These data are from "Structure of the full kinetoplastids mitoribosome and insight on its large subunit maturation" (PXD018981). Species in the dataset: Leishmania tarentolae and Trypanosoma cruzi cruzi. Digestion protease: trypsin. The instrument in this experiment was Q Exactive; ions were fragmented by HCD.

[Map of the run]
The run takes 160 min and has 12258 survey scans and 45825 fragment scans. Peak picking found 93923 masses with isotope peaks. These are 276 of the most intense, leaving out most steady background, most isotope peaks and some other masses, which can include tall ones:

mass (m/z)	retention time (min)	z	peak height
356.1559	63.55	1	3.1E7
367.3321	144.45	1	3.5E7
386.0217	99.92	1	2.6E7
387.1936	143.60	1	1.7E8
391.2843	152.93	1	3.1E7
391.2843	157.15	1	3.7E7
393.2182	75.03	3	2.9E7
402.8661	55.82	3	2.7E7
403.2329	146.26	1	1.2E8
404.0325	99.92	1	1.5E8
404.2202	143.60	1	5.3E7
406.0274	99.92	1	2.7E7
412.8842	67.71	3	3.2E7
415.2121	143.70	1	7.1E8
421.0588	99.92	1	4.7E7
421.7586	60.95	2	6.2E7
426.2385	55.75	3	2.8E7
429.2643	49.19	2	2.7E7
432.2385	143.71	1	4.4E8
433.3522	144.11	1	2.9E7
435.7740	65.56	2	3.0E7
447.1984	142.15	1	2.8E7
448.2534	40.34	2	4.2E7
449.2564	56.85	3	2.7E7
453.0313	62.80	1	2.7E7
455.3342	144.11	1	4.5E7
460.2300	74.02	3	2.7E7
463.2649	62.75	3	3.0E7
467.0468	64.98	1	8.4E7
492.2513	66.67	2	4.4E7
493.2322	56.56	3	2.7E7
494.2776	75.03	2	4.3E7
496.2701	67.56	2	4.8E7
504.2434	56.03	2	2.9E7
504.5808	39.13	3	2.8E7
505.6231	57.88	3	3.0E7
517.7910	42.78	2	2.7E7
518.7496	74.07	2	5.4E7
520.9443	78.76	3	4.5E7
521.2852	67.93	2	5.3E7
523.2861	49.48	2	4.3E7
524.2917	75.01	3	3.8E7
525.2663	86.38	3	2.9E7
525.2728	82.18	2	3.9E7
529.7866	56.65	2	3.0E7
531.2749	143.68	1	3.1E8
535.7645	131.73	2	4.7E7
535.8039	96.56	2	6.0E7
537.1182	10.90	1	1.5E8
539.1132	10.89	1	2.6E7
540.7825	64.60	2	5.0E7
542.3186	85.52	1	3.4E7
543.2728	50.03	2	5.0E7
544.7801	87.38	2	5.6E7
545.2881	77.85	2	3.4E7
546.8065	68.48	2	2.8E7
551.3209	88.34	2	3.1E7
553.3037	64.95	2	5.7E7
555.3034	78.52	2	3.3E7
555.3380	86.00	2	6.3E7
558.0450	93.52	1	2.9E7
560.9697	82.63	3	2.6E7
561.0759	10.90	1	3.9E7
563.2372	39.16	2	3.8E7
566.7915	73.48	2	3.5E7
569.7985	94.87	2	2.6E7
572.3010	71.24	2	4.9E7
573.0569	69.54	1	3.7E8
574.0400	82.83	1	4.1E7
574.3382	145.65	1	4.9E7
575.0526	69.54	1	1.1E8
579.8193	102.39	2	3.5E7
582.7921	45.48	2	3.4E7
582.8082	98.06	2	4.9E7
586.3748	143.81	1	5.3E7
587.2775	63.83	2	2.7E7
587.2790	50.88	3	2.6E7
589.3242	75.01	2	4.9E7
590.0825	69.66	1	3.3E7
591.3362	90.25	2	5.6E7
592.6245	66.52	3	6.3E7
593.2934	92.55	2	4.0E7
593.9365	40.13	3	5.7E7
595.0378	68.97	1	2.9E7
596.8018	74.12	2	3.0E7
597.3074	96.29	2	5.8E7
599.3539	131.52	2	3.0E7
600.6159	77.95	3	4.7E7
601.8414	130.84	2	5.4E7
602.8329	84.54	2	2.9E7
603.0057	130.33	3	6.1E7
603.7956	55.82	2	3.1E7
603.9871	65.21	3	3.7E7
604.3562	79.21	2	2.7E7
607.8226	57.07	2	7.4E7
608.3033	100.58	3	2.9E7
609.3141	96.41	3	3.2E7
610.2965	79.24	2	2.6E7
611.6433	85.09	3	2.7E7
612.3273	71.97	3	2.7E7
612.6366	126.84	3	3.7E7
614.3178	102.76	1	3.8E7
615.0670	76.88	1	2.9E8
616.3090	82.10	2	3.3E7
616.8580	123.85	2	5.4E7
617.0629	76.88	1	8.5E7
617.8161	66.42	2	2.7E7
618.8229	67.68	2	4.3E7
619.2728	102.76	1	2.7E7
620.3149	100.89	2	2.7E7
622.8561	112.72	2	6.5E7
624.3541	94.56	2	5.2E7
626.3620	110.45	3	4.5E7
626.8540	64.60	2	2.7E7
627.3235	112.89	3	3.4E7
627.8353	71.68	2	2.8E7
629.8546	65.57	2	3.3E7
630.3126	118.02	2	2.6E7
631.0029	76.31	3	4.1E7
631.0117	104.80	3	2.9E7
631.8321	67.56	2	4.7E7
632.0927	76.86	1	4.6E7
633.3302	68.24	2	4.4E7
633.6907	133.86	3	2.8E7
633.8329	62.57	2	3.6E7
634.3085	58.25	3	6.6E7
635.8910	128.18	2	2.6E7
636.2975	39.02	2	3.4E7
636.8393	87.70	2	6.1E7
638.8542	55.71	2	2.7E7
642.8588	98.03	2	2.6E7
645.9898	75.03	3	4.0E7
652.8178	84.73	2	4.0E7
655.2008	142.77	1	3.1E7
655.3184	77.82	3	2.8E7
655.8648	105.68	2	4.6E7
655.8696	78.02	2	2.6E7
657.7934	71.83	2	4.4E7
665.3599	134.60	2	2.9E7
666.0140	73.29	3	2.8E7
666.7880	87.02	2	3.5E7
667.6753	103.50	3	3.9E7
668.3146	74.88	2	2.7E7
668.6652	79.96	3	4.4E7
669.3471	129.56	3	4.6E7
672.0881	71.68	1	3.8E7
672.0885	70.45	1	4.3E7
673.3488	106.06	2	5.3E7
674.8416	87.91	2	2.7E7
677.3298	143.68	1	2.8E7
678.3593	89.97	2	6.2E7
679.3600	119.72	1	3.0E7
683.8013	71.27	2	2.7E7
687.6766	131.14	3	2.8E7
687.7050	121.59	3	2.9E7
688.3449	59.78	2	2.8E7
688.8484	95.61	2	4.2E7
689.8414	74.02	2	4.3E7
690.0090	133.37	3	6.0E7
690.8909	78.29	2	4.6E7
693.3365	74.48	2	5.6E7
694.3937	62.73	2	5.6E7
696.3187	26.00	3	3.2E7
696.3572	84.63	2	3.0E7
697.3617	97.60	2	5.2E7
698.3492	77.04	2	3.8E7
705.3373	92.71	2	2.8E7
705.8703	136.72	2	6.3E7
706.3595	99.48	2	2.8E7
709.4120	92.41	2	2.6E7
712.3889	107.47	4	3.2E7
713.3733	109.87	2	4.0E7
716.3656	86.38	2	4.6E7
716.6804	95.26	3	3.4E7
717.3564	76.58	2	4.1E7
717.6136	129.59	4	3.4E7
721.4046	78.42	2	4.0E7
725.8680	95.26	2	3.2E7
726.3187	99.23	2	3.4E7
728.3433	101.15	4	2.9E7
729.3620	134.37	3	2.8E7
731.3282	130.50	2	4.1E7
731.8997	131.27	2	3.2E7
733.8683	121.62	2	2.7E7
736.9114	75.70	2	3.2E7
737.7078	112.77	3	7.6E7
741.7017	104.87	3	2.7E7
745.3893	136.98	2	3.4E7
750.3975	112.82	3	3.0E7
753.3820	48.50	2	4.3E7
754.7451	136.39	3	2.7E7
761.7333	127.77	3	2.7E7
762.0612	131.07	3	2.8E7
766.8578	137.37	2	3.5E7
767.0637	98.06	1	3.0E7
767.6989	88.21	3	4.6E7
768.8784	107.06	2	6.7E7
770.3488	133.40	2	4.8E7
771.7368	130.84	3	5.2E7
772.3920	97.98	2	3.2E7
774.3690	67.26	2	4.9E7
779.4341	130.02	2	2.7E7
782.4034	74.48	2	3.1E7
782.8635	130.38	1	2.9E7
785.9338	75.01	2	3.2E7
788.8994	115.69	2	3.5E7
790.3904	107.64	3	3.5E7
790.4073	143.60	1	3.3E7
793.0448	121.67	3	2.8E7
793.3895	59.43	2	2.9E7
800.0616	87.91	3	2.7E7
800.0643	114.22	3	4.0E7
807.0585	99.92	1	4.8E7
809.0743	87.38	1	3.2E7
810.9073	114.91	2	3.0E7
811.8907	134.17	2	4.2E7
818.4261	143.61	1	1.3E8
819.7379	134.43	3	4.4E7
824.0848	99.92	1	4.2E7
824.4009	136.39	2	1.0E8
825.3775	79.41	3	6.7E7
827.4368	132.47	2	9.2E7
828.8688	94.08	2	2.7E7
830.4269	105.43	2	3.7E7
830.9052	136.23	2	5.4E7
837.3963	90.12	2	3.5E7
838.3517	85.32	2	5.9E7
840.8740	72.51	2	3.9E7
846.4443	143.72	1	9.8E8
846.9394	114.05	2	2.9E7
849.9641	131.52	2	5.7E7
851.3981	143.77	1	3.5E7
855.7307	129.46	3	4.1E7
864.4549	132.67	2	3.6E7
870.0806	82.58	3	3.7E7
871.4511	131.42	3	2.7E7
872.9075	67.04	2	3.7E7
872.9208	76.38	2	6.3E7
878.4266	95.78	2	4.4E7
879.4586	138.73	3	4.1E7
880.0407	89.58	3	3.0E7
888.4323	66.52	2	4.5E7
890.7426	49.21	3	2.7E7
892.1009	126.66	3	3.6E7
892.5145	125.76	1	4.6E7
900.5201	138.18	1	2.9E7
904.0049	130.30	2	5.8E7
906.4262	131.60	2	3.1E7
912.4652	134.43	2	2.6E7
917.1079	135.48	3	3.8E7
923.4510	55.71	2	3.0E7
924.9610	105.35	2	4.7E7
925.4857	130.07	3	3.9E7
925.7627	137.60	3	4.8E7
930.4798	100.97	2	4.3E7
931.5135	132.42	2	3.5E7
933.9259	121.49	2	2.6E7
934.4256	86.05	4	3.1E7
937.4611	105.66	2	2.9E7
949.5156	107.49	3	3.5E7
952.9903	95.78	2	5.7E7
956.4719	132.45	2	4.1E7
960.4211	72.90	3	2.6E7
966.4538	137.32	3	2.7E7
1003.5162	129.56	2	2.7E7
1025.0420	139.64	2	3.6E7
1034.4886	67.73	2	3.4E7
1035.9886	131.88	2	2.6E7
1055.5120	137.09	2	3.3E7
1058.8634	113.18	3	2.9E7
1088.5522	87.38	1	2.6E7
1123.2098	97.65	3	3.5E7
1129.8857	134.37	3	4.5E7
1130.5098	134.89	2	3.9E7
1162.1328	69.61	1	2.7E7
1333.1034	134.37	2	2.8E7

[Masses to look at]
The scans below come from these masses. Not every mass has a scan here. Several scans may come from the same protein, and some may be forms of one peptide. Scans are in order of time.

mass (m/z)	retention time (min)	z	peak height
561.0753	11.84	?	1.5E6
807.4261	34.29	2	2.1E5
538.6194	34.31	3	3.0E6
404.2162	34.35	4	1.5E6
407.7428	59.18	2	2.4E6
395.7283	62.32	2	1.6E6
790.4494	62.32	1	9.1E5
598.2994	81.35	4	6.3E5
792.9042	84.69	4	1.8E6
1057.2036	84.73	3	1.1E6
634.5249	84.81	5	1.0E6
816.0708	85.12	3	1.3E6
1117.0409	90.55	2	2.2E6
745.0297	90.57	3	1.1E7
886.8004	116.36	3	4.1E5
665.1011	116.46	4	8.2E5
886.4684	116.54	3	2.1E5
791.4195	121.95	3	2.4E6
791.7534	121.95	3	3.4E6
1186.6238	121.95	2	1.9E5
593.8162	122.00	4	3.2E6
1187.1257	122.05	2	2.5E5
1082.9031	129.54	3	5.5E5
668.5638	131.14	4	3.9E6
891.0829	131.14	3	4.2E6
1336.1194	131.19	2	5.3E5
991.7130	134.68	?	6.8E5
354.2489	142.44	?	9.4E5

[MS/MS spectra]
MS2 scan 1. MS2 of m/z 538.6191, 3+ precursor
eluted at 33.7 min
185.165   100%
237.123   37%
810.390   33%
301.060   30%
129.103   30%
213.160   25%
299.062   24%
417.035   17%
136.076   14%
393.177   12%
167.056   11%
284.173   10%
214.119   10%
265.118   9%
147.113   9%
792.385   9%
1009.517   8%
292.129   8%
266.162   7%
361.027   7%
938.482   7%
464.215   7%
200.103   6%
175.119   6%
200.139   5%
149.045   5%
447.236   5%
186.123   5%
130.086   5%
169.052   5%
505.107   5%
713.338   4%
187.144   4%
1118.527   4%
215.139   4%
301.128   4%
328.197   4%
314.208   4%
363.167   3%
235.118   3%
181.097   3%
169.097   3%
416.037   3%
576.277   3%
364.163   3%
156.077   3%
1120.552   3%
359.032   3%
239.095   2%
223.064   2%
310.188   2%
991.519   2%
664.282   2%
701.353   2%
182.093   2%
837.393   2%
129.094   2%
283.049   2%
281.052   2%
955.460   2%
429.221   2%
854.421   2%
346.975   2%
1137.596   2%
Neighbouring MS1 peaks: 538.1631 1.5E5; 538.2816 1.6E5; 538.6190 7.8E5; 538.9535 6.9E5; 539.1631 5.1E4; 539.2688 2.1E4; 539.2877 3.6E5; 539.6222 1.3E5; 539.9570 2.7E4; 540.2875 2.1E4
Putative peptide: VITYQAKPHEYHK
Est. probability: 99%
From: tRNA pseudouridine synthase A-like protein (LtaPh_1909300, A0A640KFM5)
Explained peaks: a2 (185.165), internal-TY-CO (237.123), y6 (810.390), y1-H2O (129.103), b2 (213.160), Imm-Y (136.076), internal-TYQ (393.177), y2 (284.173), internal-TY (265.118), y1 (147.113), y6-H2O (792.385), y8 (1009.517), internal-YQ (292.129), y2-H2O (266.162), y7 (938.482), internal-TYQA (464.215), internal-QA (200.103), internal-AK (200.139), y3 (447.236), y1-NH3 (130.086), y5 (713.338), internal-IT-CO (187.144), internal-IT (215.139), internal-YH (301.128), internal-QAK (328.197), b3 (314.208), internal-YQA (363.167), internal-PH (235.118), y4 (576.277), internal-PHE (364.163), y9-NH3 (1120.552), y8-H2O (991.519), internal-PHEYH (664.282), y11²⁺ (701.353)

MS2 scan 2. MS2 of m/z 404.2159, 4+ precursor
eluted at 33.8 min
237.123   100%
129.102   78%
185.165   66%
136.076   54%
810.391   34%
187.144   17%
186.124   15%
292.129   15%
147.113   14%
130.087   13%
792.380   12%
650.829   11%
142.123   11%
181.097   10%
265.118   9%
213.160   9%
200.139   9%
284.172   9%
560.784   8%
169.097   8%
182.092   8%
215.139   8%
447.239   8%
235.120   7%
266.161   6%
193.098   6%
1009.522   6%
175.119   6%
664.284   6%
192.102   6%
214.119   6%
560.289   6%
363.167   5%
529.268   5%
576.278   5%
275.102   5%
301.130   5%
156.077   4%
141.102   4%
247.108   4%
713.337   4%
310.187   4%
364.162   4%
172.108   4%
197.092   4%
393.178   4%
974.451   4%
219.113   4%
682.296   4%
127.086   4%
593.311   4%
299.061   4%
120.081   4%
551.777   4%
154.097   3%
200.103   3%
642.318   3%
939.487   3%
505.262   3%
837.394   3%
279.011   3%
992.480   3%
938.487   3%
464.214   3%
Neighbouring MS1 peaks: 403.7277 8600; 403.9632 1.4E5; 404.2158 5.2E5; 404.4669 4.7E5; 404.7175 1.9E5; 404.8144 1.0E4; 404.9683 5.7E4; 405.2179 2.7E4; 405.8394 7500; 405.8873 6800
The same neutral mass as scan 1, at another charge and at about the same time. Shared peaks include that scan's y1, y2, y3, y4, y5, y6, y7 and y8.
Putative peptide: VITYQAKPHEYHK
Est. probability: 99%
From: tRNA pseudouridine synthase A-like protein (LtaPh_1909300, A0A640KFM5)
Explained peaks: y1-H2O (129.102), a2 (185.165), Imm-Y (136.076), y6 (810.391), y1 (147.113), y1-NH3 (130.087), y6-H2O (792.380), y10²⁺ (650.829), b2 (213.160), y2 (284.172), y9-NH3²⁺ (560.784), y3 (447.239), y2-H2O (266.161), y8 (1009.522), internal-PHEYH (664.284), y9-H2O²⁺ (560.289), internal-YQA (363.167), y4 (576.278), y5 (713.337), internal-PHE (364.162), internal-TYQ (393.178), y10-NH3²⁺ (642.318), y7 13C (939.487), y8²⁺ (505.262), y7 (938.487), internal-TYQA (464.214)

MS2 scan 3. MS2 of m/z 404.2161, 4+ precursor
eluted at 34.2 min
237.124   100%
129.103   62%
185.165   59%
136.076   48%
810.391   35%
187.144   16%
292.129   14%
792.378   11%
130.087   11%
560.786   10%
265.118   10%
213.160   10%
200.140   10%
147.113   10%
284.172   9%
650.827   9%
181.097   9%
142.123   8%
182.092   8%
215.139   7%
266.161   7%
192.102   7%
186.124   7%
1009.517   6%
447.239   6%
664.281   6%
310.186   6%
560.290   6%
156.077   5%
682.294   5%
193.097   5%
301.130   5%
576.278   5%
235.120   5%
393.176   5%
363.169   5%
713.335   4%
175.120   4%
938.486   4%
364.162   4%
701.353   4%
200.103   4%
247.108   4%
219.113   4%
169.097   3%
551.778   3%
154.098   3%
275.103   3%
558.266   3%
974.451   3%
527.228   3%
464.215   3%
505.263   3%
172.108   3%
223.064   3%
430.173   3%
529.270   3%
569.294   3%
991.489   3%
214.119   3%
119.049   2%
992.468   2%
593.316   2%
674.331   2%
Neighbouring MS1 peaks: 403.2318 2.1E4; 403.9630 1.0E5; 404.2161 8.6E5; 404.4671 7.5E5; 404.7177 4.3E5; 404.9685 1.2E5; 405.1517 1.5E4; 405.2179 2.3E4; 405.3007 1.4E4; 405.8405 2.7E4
The same neutral mass as scan 1, at another charge and at about the same time. Recurring here: that scan's y2, y3, y4, y5, y6, y7, y8 and y11²⁺.
Putative peptide: VITYQAKPHEYHK
Est. probability: 99%
From: tRNA pseudouridine synthase A-like protein (LtaPh_1909300, A0A640KFM5)
Explained peaks: internal-TY-CO (237.124), y1-H2O (129.103), a2 (185.165), Imm-Y (136.076), y6 (810.391), internal-IT-CO (187.144), internal-YQ (292.129), y6-H2O (792.378), y1-NH3 (130.087), y9-NH3²⁺ (560.786), internal-TY (265.118), b2 (213.160), internal-AK (200.140), y1 (147.113), y2 (284.172), y10²⁺ (650.827), internal-IT (215.139), y2-H2O (266.161), y8 (1009.517), y3 (447.239), internal-PHEYH (664.281), y9-H2O²⁺ (560.290), internal-YH (301.130), y4 (576.278), internal-PH (235.120), internal-TYQ (393.176), internal-YQA (363.169), y5 (713.335), y7 (938.486), internal-PHE (364.162), y11²⁺ (701.353), internal-QA (200.103), internal-TY-H2O (247.108), y4-H2O (558.266), internal-PHEY (527.228), internal-TYQA (464.215), y8²⁺ (505.263), internal-QA-CO (172.108), internal-HEY (430.173), y9²⁺ (569.294)

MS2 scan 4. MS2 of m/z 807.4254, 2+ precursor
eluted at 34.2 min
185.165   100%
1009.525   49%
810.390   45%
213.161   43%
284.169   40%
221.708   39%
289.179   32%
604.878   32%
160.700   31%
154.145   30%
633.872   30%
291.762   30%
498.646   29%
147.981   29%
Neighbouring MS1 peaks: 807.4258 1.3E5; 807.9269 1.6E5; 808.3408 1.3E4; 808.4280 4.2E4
The same neutral mass as scan 1, at another charge. Recurring here: that scan's b2, y2, y6 and y8.
Putative peptide: VITYQAKPHEYHK
Est. probability: 90%
From: tRNA pseudouridine synthase A-like protein (LtaPh_1909300, A0A640KFM5)
Explained peaks: a2 (185.165), y8 (1009.525), y6 (810.390), b2 (213.161), y2 (284.169)

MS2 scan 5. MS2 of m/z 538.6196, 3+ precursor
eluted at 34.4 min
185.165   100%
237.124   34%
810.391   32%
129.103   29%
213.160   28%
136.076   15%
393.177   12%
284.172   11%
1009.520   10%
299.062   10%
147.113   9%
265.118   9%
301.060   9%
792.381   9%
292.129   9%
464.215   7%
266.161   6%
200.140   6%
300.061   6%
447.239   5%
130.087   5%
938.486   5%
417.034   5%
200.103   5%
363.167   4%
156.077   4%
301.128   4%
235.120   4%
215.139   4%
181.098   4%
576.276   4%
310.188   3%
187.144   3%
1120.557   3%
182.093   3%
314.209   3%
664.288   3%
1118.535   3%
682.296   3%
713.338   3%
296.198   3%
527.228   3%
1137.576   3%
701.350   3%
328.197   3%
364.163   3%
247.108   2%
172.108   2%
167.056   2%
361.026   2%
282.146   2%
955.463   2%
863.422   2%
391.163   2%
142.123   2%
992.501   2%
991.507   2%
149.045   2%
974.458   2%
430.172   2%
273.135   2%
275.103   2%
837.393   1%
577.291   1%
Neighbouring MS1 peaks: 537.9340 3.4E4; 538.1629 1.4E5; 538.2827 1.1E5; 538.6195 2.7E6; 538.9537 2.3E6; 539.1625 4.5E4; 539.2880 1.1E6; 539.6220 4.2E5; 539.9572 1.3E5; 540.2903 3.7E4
The same neutral mass as scan 4, in a different charge state and at about the same time. Shared peaks include scan 4's b2, y2, y6 and y8.
Putative peptide: VITYQAKPHEYHK
Est. probability: 99%
From: tRNA pseudouridine synthase A-like protein (LtaPh_1909300, A0A640KFM5)
Explained peaks: a2 (185.165), internal-TY-CO (237.124), y6 (810.391), y1-H2O (129.103), b2 (213.160), Imm-Y (136.076), internal-TYQ (393.177), y2 (284.172), y8 (1009.520), y1 (147.113), internal-TY (265.118), y6-H2O (792.381), internal-YQ (292.129), internal-TYQA (464.215), y2-H2O (266.161), internal-AK (200.140), y3 (447.239), y1-NH3 (130.087), y7 (938.486), internal-QA (200.103), internal-YQA (363.167), internal-YH (301.128), internal-PH (235.120), internal-IT (215.139), y4 (576.276), internal-IT-CO (187.144), y9-NH3 (1120.557), b3 (314.209), internal-PHEYH (664.288), y5 (713.338), b3-H2O (296.198), internal-PHEY (527.228), y9 (1137.576), y11²⁺ (701.350), internal-QAK (328.197), internal-PHE (364.163), internal-TY-H2O (247.108), internal-QA-CO (172.108), y8-NH3 (992.501), y8-H2O (991.507), internal-HEY (430.172), internal-YH-CO (273.135)

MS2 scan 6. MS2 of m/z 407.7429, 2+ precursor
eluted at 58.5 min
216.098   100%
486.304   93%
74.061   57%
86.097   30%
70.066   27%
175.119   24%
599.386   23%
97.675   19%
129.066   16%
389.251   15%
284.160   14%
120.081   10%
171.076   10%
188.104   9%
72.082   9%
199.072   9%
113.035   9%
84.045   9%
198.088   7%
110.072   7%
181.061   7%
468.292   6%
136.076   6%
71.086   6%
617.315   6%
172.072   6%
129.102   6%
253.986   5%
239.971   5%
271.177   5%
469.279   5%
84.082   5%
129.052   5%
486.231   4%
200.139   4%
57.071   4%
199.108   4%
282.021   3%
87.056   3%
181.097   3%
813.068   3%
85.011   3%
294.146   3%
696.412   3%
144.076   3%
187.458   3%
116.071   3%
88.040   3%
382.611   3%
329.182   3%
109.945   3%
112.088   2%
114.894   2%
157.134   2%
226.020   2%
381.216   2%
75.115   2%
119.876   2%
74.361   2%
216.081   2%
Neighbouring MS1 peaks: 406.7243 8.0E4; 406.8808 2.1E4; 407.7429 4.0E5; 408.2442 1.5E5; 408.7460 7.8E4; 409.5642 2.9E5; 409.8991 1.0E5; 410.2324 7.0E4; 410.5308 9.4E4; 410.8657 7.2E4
Putative peptide: TNLPTIR
Est. probability: 98%
From: tRNA pseudouridine synthase A-like protein (LtaPh_1909300, A0A640KFM5)
Explained peaks: b2 (216.098), y4 (486.304), a1 (74.061), Imm-L/I (86.097), Imm-P (70.066), y1 (175.119), y5 (599.386), y3 (389.251), a2 (188.104), b2-NH3 (199.072), b2-H2O (198.088), y4-H2O (468.292), y2-NH3 (271.177), y4-NH3 (469.279), internal-PT (199.108), Imm-N (87.056), internal-PT-H2O (181.097), b3 (329.182), Imm-R-NH3 (112.088)

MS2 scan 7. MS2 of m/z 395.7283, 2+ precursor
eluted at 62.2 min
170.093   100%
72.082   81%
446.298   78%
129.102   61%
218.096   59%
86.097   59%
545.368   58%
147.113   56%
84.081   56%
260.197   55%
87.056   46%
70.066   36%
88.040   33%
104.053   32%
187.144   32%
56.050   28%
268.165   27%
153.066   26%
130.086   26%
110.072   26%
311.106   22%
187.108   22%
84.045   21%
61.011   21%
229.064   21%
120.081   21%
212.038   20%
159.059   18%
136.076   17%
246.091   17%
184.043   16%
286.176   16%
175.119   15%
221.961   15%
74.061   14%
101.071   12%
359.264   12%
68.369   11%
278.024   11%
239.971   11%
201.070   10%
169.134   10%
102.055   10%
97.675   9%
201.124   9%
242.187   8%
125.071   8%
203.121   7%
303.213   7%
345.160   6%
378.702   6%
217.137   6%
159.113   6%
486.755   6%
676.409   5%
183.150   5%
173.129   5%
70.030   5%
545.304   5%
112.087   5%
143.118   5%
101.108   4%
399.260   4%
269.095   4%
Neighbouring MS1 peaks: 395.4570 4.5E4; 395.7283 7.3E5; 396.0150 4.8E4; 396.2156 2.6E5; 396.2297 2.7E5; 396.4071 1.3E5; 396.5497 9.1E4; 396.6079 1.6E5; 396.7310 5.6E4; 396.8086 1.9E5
Putative peptide: NMVSVLK
Est. probability: 99%
From: tRNA pseudouridine synthase A-like protein (LtaPh_1909300, A0A640KFM5)
Explained peaks: Imm-V (72.082), y4 (446.298), y1-H2O (129.102), a2 (218.096), Imm-L/I (86.097), y5 (545.368), y1 (147.113), Imm-K-NH3 (84.081), y2 (260.197), a1 (87.056), Imm-M (104.053), internal-VSV-H2O (268.165), y1-NH3 (130.086), internal-VS (187.108), b2-NH3 (229.064), b2 (246.091), internal-VSV (286.176), y3 (359.264), y2-H2O (242.187), b3 (345.160), internal-VS-CO (159.113), y6 (676.409), Imm-K (101.108), internal-VSVL (399.260)

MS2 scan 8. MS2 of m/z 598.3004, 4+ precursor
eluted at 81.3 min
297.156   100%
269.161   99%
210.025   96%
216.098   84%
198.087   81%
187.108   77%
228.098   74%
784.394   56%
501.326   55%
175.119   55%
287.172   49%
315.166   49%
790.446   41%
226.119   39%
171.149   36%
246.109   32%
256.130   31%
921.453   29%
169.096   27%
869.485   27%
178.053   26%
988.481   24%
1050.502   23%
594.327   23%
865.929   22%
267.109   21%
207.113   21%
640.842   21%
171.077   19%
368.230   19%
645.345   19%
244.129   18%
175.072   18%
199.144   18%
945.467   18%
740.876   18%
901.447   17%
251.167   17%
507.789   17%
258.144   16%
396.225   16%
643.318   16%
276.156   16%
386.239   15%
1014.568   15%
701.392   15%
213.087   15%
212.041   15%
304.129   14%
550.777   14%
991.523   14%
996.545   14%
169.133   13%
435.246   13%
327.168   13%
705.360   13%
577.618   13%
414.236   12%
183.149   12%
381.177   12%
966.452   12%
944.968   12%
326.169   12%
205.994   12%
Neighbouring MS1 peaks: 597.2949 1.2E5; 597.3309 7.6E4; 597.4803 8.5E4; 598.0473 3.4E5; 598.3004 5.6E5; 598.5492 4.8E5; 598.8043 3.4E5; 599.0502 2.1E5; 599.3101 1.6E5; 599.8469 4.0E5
Putative peptide: AGSVVSSAYSAEHEPLTSDGLRR picked at isotope +1
Est. probability: 99%
From: tRNA pseudouridine synthase A-like protein (LtaPh_1909300, A0A640KFM5)
Explained peaks: b4-H2O (297.156), b3 (216.098), b3-H2O (198.087), internal-SSA-H2O (228.098), y14²⁺ (784.394), y4 (501.326), y1 (175.119), a4 (287.172), b4 (315.166), internal-GSV-H2O (226.119), internal-SSA (246.109), y18²⁺ (988.481), y15²⁺ (865.929), y11²⁺ (640.842), internal-GSV (244.129), y17²⁺ 13C (945.467), y13²⁺ (740.876), y16²⁺ (901.447), y4²⁺ (251.167), y9²⁺ (507.789), b5-H2O (396.225), a5 (386.239), y9 (1014.568), y12²⁺ (705.360), y15³⁺ (577.618), b5 (414.236), y17²⁺ (944.968)

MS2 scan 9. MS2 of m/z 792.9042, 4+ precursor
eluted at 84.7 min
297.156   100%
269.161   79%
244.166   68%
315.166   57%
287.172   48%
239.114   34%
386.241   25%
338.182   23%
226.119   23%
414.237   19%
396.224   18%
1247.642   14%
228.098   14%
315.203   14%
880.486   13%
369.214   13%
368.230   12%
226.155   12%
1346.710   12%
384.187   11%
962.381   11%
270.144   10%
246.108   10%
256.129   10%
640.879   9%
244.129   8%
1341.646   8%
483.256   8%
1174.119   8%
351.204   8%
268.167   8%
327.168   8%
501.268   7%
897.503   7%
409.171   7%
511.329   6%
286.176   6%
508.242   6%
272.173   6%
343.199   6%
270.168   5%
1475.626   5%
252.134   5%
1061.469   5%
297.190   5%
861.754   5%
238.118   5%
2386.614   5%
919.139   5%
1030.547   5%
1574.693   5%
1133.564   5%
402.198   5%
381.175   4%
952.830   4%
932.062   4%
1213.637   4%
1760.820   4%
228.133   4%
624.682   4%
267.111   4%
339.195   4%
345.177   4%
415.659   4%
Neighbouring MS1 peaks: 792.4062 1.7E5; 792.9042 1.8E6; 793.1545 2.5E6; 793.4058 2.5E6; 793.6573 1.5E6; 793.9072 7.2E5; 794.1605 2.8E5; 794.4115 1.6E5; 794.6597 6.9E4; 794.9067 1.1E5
Putative peptide: AGSVVSSAYSAEHEPLTSDGLRRGETPVAPK
Est. probability: 90%
From: tRNA pseudouridine synthase A-like protein (LtaPh_1909300, A0A640KFM5)
Explained peaks: b4-H2O (297.156), y2 (244.166), b4 (315.166), a4 (287.172), a5 (386.241), internal-GSV-H2O (226.119), b5 (414.237), b5-H2O (396.224), internal-SSA-H2O (228.098), y3 (315.203), internal-TPVA (369.214), y2-H2O (226.155), internal-SSA (246.108), y12²⁺ (640.879), internal-GSV (244.129), b6-H2O (483.256), y22²⁺ (1174.119), internal-PVA (268.167), b6 (501.268), y17²⁺ (897.503), internal-SSAY (409.171), y5 (511.329), internal-SVV (286.176), internal-GSVV (343.199), y26³⁺ (919.139), y19²⁺ (1030.547), internal-VSSA (345.177)

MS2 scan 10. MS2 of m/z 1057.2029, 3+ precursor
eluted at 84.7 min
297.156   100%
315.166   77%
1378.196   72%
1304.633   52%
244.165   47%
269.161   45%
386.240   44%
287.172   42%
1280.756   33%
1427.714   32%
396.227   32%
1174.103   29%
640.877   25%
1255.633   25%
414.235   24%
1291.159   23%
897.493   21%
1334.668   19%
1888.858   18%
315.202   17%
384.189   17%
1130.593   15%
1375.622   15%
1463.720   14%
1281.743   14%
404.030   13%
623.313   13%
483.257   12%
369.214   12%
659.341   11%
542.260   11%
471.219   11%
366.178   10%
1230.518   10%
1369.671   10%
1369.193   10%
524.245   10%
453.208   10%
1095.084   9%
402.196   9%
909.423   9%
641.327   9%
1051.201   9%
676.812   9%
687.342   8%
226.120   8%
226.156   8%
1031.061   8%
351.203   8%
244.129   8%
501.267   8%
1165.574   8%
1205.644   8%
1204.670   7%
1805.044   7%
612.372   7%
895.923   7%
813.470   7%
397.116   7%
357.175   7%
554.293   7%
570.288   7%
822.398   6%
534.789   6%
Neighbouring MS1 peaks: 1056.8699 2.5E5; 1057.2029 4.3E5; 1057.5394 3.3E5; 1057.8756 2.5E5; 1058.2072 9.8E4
Putative peptide: AGSVVSSAYSAEHEPLTSDGLRRGETPVAPK picked at isotope +1
Est. probability: 90%
From: tRNA pseudouridine synthase A-like protein (LtaPh_1909300, A0A640KFM5)
Explained peaks: b4-H2O (297.156), b4 (315.166), y26²⁺ (1378.196), y2 (244.165), a5 (386.240), a4 (287.172), y12 (1280.756), b28²⁺ (1427.714), b5-H2O (396.227), y22²⁺ (1174.103), y12²⁺ (640.877), y23²⁺ (1255.633), b5 (414.235), y24²⁺ (1291.159), y17²⁺ (897.493), y25²⁺ (1334.668), b19 (1888.858), y3 (315.202), y21²⁺ (1130.593), b14 (1375.622), b6-H2O (483.257), internal-TPVA (369.214), b8 (659.341), b27-NH3²⁺ (1369.671), y26-H2O²⁺ (1369.193), y20²⁺ (1095.084), b10 (909.423), b8-H2O (641.327), parent-NH3³⁺ (1051.201), internal-GSV-H2O (226.120), y2-H2O (226.156), internal-GSV (244.129), b6 (501.267), y22-NH3²⁺ (1165.574), y6 (612.372), b7-H2O (570.288), b9 (822.398)

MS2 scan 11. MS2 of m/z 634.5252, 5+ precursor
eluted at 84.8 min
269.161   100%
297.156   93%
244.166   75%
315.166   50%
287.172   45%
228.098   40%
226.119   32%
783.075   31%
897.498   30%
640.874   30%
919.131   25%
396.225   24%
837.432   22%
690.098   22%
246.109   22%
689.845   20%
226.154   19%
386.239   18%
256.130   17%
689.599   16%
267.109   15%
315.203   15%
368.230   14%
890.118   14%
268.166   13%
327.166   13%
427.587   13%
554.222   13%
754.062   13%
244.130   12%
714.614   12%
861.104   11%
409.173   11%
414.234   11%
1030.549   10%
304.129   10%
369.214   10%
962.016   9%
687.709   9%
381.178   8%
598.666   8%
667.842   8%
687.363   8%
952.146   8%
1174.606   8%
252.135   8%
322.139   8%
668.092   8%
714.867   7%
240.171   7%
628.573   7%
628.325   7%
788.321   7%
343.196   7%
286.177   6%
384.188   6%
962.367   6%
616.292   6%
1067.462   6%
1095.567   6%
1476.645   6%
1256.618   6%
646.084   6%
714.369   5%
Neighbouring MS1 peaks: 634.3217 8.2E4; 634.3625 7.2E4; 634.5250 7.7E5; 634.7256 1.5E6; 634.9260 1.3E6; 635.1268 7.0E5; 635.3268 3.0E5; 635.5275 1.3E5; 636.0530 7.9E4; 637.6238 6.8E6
Same neutral mass as scan 9, in a different charge state and at about the same time. Recurring here: scan 9's b4, b5, y2, y3, y12²⁺, y17²⁺ and y19²⁺.
Putative peptide: AGSVVSSAYSAEHEPLTSDGLRRGETPVAPK
Est. probability: 90%
From: tRNA pseudouridine synthase A-like protein (LtaPh_1909300, A0A640KFM5)
Explained peaks: b4-H2O (297.156), y2 (244.166), b4 (315.166), a4 (287.172), internal-SSA-H2O (228.098), internal-GSV-H2O (226.119), y22³⁺ (783.075), y17²⁺ (897.498), y12²⁺ (640.874), b5-H2O (396.225), y23³⁺ (837.432), internal-SSA (246.109), y2-H2O (226.154), a5 (386.239), internal-EH (267.109), y3 (315.203), y25³⁺ (890.118), internal-PVA (268.166), y12³⁺ (427.587), y21³⁺ (754.062), internal-GSV (244.130), y24³⁺ (861.104), internal-SSAY (409.173), b5 (414.234), y19²⁺ (1030.549), internal-SAY-H2O (304.129), internal-TPVA (369.214), y18²⁺ (962.016), y17³⁺ (598.666), y19³⁺ (687.363), b28³⁺ (952.146), internal-SAY (322.139), internal-GSVV (343.196), internal-SVV (286.177)

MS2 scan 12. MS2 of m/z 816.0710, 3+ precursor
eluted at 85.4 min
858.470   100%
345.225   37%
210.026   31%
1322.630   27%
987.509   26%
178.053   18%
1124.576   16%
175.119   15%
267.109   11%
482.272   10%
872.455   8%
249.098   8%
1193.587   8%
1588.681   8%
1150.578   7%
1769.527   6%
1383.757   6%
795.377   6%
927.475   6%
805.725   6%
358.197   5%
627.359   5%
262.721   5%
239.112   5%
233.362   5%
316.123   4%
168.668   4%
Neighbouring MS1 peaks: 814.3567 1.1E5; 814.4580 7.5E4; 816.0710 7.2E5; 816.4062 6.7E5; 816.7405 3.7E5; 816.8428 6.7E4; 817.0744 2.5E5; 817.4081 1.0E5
Putative peptide: GRAGSVVSSAYSAEHEPLTSDGLR
Est. probability: 90%
From: tRNA pseudouridine synthase A-like protein (LtaPh_1909300, A0A640KFM5)
Explained peaks: y8 (858.470), y3 (345.225), b14 (1322.630), y9 (987.509), y10 (1124.576), y1 (175.119), internal-EH (267.109), b10 (872.455), internal-EH-H2O (249.098), b13 (1193.587), b7 (627.359), internal-EH-CO (239.112)

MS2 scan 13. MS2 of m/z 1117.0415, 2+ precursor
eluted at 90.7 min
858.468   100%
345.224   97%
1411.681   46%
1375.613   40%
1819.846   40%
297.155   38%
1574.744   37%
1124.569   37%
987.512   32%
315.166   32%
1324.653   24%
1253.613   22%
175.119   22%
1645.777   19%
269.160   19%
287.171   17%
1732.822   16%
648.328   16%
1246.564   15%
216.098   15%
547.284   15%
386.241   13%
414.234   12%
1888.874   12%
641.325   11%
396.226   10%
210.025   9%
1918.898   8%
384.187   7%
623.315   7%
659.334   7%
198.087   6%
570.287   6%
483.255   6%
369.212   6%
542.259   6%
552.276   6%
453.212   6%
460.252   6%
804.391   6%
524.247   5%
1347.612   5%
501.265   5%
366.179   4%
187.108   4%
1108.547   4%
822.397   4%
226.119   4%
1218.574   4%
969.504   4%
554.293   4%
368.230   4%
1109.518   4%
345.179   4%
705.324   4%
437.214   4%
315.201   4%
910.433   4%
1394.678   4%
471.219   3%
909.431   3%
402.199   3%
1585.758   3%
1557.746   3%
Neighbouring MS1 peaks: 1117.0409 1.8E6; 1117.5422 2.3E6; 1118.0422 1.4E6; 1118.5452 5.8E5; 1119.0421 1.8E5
Against scan 12, this peptide measures about 213.12 Da lighter. Shared peaks include scan 12's y1, y3, y8, y9 and y10. Moved by the same mass: scan 12's b7 to 414.234 (b5 here), b10 to 659.334 (b8 here), b14 to 1109.518 (b12 here).
Putative peptide: AGSVVSSAYSAEHEPLTSDGLR
Est. probability: 99%
From: tRNA pseudouridine synthase A-like protein (LtaPh_1909300, A0A640KFM5)
Explained peaks: y8 (858.468), y3 (345.224), y13 (1411.681), b14 (1375.613), y17 (1819.846), b4-H2O (297.155), y14 (1574.744), y10 (1124.569), y9 (987.512), b4 (315.166), y12 (1324.653), y11 (1253.613), y1 (175.119), y15 (1645.777), a4 (287.171), y16 (1732.822), y6 (648.328), b13 (1246.564), b3 (216.098), y5 (547.284), a5 (386.241), b5 (414.234), b19 (1888.874), b8-H2O (641.325), b5-H2O (396.226), y18 (1918.898), b8 (659.334), b3-H2O (198.087), b7-H2O (570.287), b6-H2O (483.255), y4 (460.252), b9-H2O (804.391), a14 (1347.612), b6 (501.265), internal-SV (187.108), b9 (822.397), a13 (1218.574), y9-H2O (969.504), b12 (1109.518), internal-VSSA (345.179), y17²⁺ (910.433), b10 (909.431), b16 (1585.758), a16 (1557.746)

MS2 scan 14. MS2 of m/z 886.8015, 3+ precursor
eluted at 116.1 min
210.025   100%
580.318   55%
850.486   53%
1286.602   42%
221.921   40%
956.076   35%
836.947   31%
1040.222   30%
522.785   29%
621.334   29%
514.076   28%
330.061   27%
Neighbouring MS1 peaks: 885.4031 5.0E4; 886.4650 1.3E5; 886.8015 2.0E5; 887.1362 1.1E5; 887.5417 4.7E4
Putative peptide: ERLSPAPVHGLTLWDIEYPAQHK picked at isotope +1
Est. probability: 60%
From: tRNA pseudouridine synthase A-like protein (LtaPh_1909300, A0A640KFM5), if the peptide is right
Explained peaks: y5 (580.318), b8 (850.486), y10 (1286.602), b15²⁺ (836.947), b10²⁺ (522.785), b12-NH3²⁺ (621.334)

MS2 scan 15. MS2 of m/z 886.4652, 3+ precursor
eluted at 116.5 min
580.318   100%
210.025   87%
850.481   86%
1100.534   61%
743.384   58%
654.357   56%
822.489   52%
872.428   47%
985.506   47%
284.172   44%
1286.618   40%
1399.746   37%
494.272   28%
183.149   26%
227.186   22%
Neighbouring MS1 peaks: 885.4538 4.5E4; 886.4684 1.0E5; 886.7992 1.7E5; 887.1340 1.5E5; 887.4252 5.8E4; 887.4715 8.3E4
Putative peptide: ERLSPAPVHGLTLWDIEYPAQHK
Est. probability: 90%
From: tRNA pseudouridine synthase A-like protein (LtaPh_1909300, A0A640KFM5)
Explained peaks: y5 (580.318), b8 (850.481), y9 (1100.534), y6 (743.384), b6 (654.357), y7 (872.428), y8 (985.506), y2 (284.172), y10 (1286.618), b9²⁺ (494.272)

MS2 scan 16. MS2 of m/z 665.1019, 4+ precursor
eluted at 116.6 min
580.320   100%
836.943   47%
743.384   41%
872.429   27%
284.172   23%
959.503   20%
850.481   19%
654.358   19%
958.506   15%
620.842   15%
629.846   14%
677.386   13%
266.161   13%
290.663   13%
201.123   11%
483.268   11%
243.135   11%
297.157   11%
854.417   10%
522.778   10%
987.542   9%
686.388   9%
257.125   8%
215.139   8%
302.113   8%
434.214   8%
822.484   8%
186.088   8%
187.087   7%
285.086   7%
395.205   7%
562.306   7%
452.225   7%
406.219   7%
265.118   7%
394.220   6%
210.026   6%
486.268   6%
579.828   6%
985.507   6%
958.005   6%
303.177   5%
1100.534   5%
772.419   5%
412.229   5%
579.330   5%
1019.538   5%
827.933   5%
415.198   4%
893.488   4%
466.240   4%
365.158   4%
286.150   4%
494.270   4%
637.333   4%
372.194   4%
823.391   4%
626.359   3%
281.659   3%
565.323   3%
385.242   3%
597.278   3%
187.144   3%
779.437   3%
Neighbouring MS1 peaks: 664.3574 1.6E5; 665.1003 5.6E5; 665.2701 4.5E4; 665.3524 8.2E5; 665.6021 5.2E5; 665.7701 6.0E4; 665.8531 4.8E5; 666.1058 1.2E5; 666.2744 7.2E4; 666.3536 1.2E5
The same neutral mass as scan 15, in a different charge state and at about the same time. The peaks in common include scan 15's b8, b9²⁺, y2, y5, y6, y7, y8 and y9.
Putative peptide: ERLSPAPVHGLTLWDIEYPAQHK
Est. probability: 99%
From: tRNA pseudouridine synthase A-like protein (LtaPh_1909300, A0A640KFM5)
Explained peaks: y5 (580.320), b15²⁺ (836.943), y6 (743.384), y7 (872.429), y2 (284.172), b8 (850.481), b6 (654.358), b12-H2O²⁺ (620.842), b12²⁺ (629.846), b13-H2O²⁺ (677.386), y2-H2O (266.161), y5²⁺ (290.663), internal-LS (201.123), y4 (483.268), internal-IE (243.135), internal-PAQ (297.157), y7-H2O (854.417), b10²⁺ (522.778), b9 (987.542), b13²⁺ (686.388), internal-LT (215.139), internal-WD (302.113), internal-PAQH (434.214), a8 (822.484), y3-NH3 (395.205), y3-H2O (394.220), b4 (486.268), b11²⁺ 13C (579.828), y8 (985.507), b17²⁺ (958.005), y9 (1100.534), y3 (412.229), b11²⁺ (579.330), b15-H2O²⁺ (827.933), internal-LWD (415.198), b16²⁺ (893.488), y4-NH3 (466.240), b2 (286.150), b9²⁺ (494.270), b6-NH3 (637.333), y6²⁺ (372.194), a6 (626.359), internal-GLTL (385.242), internal-LT-CO (187.144), b14²⁺ (779.437)

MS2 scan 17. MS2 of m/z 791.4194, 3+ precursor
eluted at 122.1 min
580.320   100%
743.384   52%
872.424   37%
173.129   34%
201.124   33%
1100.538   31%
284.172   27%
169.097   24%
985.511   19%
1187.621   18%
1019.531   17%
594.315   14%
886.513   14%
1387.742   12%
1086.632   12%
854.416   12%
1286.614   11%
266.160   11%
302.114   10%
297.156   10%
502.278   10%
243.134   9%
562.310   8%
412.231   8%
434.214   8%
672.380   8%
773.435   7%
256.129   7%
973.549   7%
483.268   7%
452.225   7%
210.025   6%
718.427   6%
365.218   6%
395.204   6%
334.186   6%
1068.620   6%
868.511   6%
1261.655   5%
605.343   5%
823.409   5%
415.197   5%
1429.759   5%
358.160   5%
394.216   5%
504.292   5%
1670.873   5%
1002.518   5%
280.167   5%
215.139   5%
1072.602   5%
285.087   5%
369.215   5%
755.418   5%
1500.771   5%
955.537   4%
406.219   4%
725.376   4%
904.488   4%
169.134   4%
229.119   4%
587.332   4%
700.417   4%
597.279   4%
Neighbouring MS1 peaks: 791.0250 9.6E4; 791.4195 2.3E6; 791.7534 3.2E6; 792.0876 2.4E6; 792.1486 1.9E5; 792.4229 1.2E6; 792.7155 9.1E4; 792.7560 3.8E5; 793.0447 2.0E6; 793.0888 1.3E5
Relative to scan 15, this peptide measures about 285.14 Da lighter. Shared peaks include that scan's y2, y5, y6, y7, y8, y9 and y10. Moved by the same mass: scan 15's b6 to 369.215 (b4 here).
Putative peptide: LSPAPVHGLTLWDIEYPAQHK
Est. probability: 99%
From: tRNA pseudouridine synthase A-like protein (LtaPh_1909300, A0A640KFM5)
Explained peaks: y5 (580.320), y6 (743.384), y7 (872.424), a2 (173.129), b2 (201.124), y9 (1100.538), y2 (284.172), internal-PA (169.097), y8 (985.511), b13 (1387.742), b11 (1086.632), y7-H2O (854.416), y10 (1286.614), y2-H2O (266.160), internal-WD (302.114), internal-PAQ (297.156), internal-PAPVH (502.278), internal-IE (243.134), y3 (412.231), internal-PAQH (434.214), internal-SPA (256.129), b10 (973.549), y4 (483.268), internal-PAPV (365.218), y3-NH3 (395.204), internal-PVH (334.186), b11-H2O (1068.620), internal-PVHGLT (605.343), internal-LWD (415.197), internal-DIE (358.160), internal-PVHGL (504.292), y17²⁺ (1002.518), b3-H2O (280.167), internal-LT (215.139), b4 (369.215), b10-H2O (955.537), internal-DI (229.119)

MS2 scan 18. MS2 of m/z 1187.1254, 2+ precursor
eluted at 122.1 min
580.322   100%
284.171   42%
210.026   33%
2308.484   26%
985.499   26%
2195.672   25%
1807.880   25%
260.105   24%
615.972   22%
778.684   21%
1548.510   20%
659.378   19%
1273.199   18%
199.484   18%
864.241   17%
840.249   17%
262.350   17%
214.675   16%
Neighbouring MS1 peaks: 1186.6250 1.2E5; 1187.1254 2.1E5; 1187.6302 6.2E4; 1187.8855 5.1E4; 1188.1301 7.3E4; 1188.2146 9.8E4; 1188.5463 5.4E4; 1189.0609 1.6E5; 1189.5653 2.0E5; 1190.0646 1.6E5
Putative peptide: LSPAPVHGLTLWDIEYPAQHK picked at isotope +1
Est. probability: 60%
From: tRNA pseudouridine synthase A-like protein (LtaPh_1909300, A0A640KFM5), if the peptide is right
Explained peaks: y5 (580.322), y2 (284.171), y8 (985.499), y15 (1807.880)

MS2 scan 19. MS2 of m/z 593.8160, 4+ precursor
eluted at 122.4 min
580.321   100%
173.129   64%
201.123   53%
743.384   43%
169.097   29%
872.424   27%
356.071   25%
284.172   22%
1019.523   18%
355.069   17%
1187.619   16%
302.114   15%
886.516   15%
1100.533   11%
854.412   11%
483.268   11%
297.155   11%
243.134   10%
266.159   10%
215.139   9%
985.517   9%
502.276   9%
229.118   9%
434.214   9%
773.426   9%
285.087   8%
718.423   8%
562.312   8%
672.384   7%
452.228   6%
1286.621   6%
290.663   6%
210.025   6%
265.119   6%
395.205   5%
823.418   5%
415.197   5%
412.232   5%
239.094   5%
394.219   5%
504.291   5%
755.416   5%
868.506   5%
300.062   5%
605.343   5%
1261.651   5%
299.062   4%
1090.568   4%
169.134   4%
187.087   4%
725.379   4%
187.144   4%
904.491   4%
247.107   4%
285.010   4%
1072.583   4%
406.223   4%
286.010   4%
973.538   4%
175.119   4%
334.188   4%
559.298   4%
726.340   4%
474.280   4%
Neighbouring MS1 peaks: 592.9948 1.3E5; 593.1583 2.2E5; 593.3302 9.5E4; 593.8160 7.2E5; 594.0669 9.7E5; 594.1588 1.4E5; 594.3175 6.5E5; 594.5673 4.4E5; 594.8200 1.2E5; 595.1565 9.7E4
The same neutral mass as scan 17, at another charge and at about the same time. Recurring here: scan 17's y3, y4, y5, y6, y7, y8, y9 and y10.
Putative peptide: LSPAPVHGLTLWDIEYPAQHK
Est. probability: 99%
From: tRNA pseudouridine synthase A-like protein (LtaPh_1909300, A0A640KFM5)
Explained peaks: y5 (580.321), a2 (173.129), b2 (201.123), y6 (743.384), internal-PA (169.097), y7 (872.424), y2 (284.172), internal-WD (302.114), y9 (1100.533), y7-H2O (854.412), y4 (483.268), internal-PAQ (297.155), internal-IE (243.134), y2-H2O (266.159), internal-LT (215.139), y8 (985.517), internal-PAPVH (502.276), internal-DI (229.118), internal-PAQH (434.214), y10 (1286.621), y5²⁺ (290.663), y3-NH3 (395.205), internal-LWD (415.197), y3 (412.232), y3-H2O (394.219), internal-PVHGL (504.291), internal-PVHGLT (605.343), internal-LT-CO (187.144), b10 (973.538), internal-PVH (334.188), internal-PAPVHG (559.298)

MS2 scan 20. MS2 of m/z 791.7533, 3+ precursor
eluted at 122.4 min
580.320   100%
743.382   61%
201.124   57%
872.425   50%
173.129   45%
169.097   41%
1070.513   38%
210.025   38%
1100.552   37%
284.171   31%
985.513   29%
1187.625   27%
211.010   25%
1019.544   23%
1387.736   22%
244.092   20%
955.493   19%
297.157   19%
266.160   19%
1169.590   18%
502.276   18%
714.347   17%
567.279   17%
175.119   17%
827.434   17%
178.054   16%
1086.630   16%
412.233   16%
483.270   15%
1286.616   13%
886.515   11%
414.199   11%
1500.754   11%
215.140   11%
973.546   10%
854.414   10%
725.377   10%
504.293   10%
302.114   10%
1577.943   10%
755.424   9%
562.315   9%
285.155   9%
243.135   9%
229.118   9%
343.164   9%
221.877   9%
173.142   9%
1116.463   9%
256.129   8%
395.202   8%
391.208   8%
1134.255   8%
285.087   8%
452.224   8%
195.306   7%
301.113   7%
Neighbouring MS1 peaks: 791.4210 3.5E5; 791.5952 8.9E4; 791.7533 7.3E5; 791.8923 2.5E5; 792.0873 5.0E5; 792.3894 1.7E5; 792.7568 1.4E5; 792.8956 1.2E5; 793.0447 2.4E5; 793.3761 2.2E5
Putative peptide: LSPAPVHGLTLWDIEYPAQHK picked at isotope +1
Est. probability: 99%
From: tRNA pseudouridine synthase A-like protein (LtaPh_1909300, A0A640KFM5)
Explained peaks: y5 (580.320), y6 (743.382), b2 (201.124), y7 (872.425), a2 (173.129), internal-PA (169.097), y2 (284.171), y8 (985.513), b13 (1387.736), internal-PAQ (297.157), y2-H2O (266.160), internal-PAPVH (502.276), b11 (1086.630), y3 (412.233), y4 (483.270), y10 (1286.616), y12 (1500.754), internal-LT (215.140), b10 (973.546), y7-H2O (854.414), internal-PVHGL (504.293), internal-WD (302.114), internal-IE (243.135), internal-DI (229.118), internal-SPA (256.129), y3-NH3 (395.202), internal-PVHG (391.208)

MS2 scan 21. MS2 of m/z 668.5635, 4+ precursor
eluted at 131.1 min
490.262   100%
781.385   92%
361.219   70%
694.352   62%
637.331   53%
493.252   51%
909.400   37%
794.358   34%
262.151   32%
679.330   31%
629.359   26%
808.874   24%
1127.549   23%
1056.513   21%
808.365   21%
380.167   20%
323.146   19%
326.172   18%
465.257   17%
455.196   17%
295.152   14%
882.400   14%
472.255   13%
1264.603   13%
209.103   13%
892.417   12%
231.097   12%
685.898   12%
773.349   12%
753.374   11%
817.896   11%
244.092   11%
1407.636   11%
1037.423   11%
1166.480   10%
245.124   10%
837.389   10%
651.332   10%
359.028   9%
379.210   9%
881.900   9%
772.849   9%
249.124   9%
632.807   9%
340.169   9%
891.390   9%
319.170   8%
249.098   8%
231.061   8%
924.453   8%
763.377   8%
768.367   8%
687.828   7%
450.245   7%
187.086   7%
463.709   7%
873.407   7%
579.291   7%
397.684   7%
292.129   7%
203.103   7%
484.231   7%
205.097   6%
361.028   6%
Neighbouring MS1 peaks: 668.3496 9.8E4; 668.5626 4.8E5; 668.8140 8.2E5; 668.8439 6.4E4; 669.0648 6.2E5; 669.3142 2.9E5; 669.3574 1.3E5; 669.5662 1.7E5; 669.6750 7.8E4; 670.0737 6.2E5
Putative peptide: AGGHGLWDDQELQHAFQSGFEVSR
Est. probability: 99%
From: tRNA pseudouridine synthase A-like protein (LtaPh_1909300, A0A640KFM5)
Explained peaks: y4 (490.262), y7 (781.385), y3 (361.219), y6 (694.352), y5 (637.331), b6 (493.252), b8 (794.358), y2 (262.151), b7 (679.330), b15²⁺ 13C (808.874), y10 (1127.549), y9 (1056.513), b15²⁺ (808.365), b5 (380.167), b4 (323.146), a6 (465.257), b9²⁺ (455.196), a4 (295.152), b16²⁺ 13C (882.400), y4-H2O (472.255), y11 (1264.603), internal-HA (209.103), y8-NH3 (892.417), b14²⁺ 13C (773.349), y13²⁺ (753.374), y14²⁺ (817.896), internal-DQ (244.092), b13 (1407.636), b11 (1166.480), y2-NH3 (245.124), a7 (651.332), internal-LQH (379.210), b16²⁺ (881.900), b14²⁺ (772.849), y11²⁺ (632.807), b7²⁺ (340.169), y5²⁺ (319.170), internal-DD (231.061), y7-H2O (763.377), y12-H2O²⁺ (687.828), internal-LQHA (450.245), b8²⁺ (397.684), internal-SGF (292.129), internal-QHAF (484.231), internal-GF (205.097)

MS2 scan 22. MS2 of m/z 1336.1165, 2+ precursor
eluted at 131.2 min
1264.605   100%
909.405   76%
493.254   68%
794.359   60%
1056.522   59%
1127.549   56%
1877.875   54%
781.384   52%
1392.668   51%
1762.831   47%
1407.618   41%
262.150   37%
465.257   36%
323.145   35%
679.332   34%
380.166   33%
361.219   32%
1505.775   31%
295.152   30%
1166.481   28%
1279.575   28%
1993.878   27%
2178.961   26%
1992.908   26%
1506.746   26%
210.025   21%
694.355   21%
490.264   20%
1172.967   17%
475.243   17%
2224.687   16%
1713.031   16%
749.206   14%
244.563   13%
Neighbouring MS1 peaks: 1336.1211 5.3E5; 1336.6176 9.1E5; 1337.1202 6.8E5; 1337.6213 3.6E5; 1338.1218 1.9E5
The same neutral mass as scan 21, at another charge and at about the same time. The peaks in common include scan 21's y2, y3, y4, y6, y7, y9, y10 and y11.
Putative peptide: AGGHGLWDDQELQHAFQSGFEVSR
Est. probability: 99%
From: tRNA pseudouridine synthase A-like protein (LtaPh_1909300, A0A640KFM5)
Explained peaks: y11 (1264.605), b6 (493.254), b8 (794.359), y9 (1056.522), y10 (1127.549), y16 (1877.875), y7 (781.384), y12 (1392.668), y15 (1762.831), b13 (1407.618), y2 (262.150), a6 (465.257), b4 (323.145), b7 (679.332), b5 (380.166), y3 (361.219), y13 (1505.775), a4 (295.152), b11 (1166.481), b12 (1279.575), y18 (2178.961), y17 (1992.908), y6 (694.355), y4 (490.264), b6-H2O (475.243)

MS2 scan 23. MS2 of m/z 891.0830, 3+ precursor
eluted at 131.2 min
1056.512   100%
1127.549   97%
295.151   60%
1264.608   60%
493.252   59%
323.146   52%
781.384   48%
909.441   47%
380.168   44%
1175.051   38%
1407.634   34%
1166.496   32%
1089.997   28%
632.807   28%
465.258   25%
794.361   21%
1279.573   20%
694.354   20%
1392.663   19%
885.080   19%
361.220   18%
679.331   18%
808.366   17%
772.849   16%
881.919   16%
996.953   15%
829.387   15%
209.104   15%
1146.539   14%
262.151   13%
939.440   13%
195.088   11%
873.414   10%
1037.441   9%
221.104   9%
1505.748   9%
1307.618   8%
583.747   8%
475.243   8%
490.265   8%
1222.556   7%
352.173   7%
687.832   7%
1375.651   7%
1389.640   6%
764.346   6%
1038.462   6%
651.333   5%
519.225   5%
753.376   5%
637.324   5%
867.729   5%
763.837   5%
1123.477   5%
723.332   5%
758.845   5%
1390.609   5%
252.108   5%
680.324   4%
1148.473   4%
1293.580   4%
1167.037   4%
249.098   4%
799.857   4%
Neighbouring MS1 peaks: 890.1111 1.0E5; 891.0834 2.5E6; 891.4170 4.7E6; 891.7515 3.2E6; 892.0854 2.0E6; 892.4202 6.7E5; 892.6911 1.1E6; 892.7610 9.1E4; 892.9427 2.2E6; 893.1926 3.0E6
The same neutral mass as scan 21, at another charge and at about the same time. Recurring here: scan 21's y5, y6, y7, y9, y10, y11, y11²⁺ and y13²⁺.
Putative peptide: AGGHGLWDDQELQHAFQSGFEVSR
Est. probability: 99%
From: tRNA pseudouridine synthase A-like protein (LtaPh_1909300, A0A640KFM5)
Explained peaks: y9 (1056.512), y10 (1127.549), a4 (295.151), y11 (1264.608), b6 (493.252), b4 (323.146), y7 (781.384), y8 (909.441), b5 (380.168), y20²⁺ (1175.051), b13 (1407.634), b11 (1166.496), y18²⁺ (1089.997), y11²⁺ (632.807), a6 (465.258), b8 (794.361), b12 (1279.573), y6 (694.354), y12 (1392.663), parent-H2O³⁺ (885.080), y3 (361.220), b7 (679.331), b15²⁺ (808.366), b14²⁺ (772.849), y17²⁺ (996.953), y21³⁺ (829.387), internal-HA (209.104), y19²⁺ (1146.539), y2 (262.151), y16²⁺ (939.440), internal-GH (195.088), y15-NH3²⁺ (873.414), b10 (1037.441), y13 (1505.748), b11²⁺ (583.747), b6-H2O (475.243), y4 (490.265), a5 (352.173), y12-H2O²⁺ (687.832), y12-NH3 (1375.651), b14-H2O²⁺ 13C (764.346), a7 (651.333), b10²⁺ (519.225), y13²⁺ (753.376), y5 (637.324), b14-H2O²⁺ (763.837), b13-NH3 (1390.609), internal-GGH (252.108), b11-H2O (1148.473), b15-NH3²⁺ (799.857)

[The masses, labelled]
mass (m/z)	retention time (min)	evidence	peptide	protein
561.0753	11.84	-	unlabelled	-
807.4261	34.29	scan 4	VITYQAKPHEYHK	tRNA pseudouridine synthase A-like protein (A0A640KFM5)
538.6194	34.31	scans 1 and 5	VITYQAKPHEYHK	tRNA pseudouridine synthase A-like protein (A0A640KFM5)
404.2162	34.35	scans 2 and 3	VITYQAKPHEYHK	tRNA pseudouridine synthase A-like protein (A0A640KFM5)
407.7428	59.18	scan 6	TNLPTIR	tRNA pseudouridine synthase A-like protein (A0A640KFM5)
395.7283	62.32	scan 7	NMVSVLK	tRNA pseudouridine synthase A-like protein (A0A640KFM5)
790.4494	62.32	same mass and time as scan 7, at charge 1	NMVSVLK	tRNA pseudouridine synthase A-like protein (A0A640KFM5)
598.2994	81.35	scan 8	AGSVVSSAYSAEHEPLTSDGLRR picked at isotope +1	tRNA pseudouridine synthase A-like protein (A0A640KFM5)
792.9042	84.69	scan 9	AGSVVSSAYSAEHEPLTSDGLRRGETPVAPK	tRNA pseudouridine synthase A-like protein (A0A640KFM5)
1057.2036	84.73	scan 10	AGSVVSSAYSAEHEPLTSDGLRRGETPVAPK picked at isotope +1	tRNA pseudouridine synthase A-like protein (A0A640KFM5)
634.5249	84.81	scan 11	AGSVVSSAYSAEHEPLTSDGLRRGETPVAPK	tRNA pseudouridine synthase A-like protein (A0A640KFM5)
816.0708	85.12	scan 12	GRAGSVVSSAYSAEHEPLTSDGLR	tRNA pseudouridine synthase A-like protein (A0A640KFM5)
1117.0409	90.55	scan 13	AGSVVSSAYSAEHEPLTSDGLR	tRNA pseudouridine synthase A-like protein (A0A640KFM5)
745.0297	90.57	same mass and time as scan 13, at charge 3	AGSVVSSAYSAEHEPLTSDGLR	tRNA pseudouridine synthase A-like protein (A0A640KFM5)
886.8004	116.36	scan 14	ERLSPAPVHGLTLWDIEYPAQHK picked at isotope +1 (uncertain)	tRNA pseudouridine synthase A-like protein (A0A640KFM5), if the peptide is right
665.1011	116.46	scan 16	ERLSPAPVHGLTLWDIEYPAQHK	tRNA pseudouridine synthase A-like protein (A0A640KFM5)
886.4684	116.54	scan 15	ERLSPAPVHGLTLWDIEYPAQHK	tRNA pseudouridine synthase A-like protein (A0A640KFM5)
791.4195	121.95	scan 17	LSPAPVHGLTLWDIEYPAQHK	tRNA pseudouridine synthase A-like protein (A0A640KFM5)
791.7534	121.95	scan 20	LSPAPVHGLTLWDIEYPAQHK picked at isotope +1	tRNA pseudouridine synthase A-like protein (A0A640KFM5)
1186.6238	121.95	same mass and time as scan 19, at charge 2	LSPAPVHGLTLWDIEYPAQHK	tRNA pseudouridine synthase A-like protein (A0A640KFM5)
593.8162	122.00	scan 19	LSPAPVHGLTLWDIEYPAQHK	tRNA pseudouridine synthase A-like protein (A0A640KFM5)
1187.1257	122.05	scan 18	LSPAPVHGLTLWDIEYPAQHK picked at isotope +1 (uncertain)	tRNA pseudouridine synthase A-like protein (A0A640KFM5), if the peptide is right
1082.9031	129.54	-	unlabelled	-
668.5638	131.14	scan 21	AGGHGLWDDQELQHAFQSGFEVSR	tRNA pseudouridine synthase A-like protein (A0A640KFM5)
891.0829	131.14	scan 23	AGGHGLWDDQELQHAFQSGFEVSR	tRNA pseudouridine synthase A-like protein (A0A640KFM5)
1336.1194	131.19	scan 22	AGGHGLWDDQELQHAFQSGFEVSR	tRNA pseudouridine synthase A-like protein (A0A640KFM5)
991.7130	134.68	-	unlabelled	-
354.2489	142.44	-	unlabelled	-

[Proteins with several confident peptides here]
- Scans 1, 2, 3, 4, 5, 6, 7, 8, 9, 10, 11, 12, 13, 15, 16, 17, 19, 20, 21, 22 and 23: 10 peptides of tRNA pseudouridine synthase A-like protein (LtaPh_1909300, A0A640KFM5). These scans cover residues 493-525, 551-563, 566-572, 602-632 and 638-660 of its 681 residues. Scans 14 and 18 may belong here too.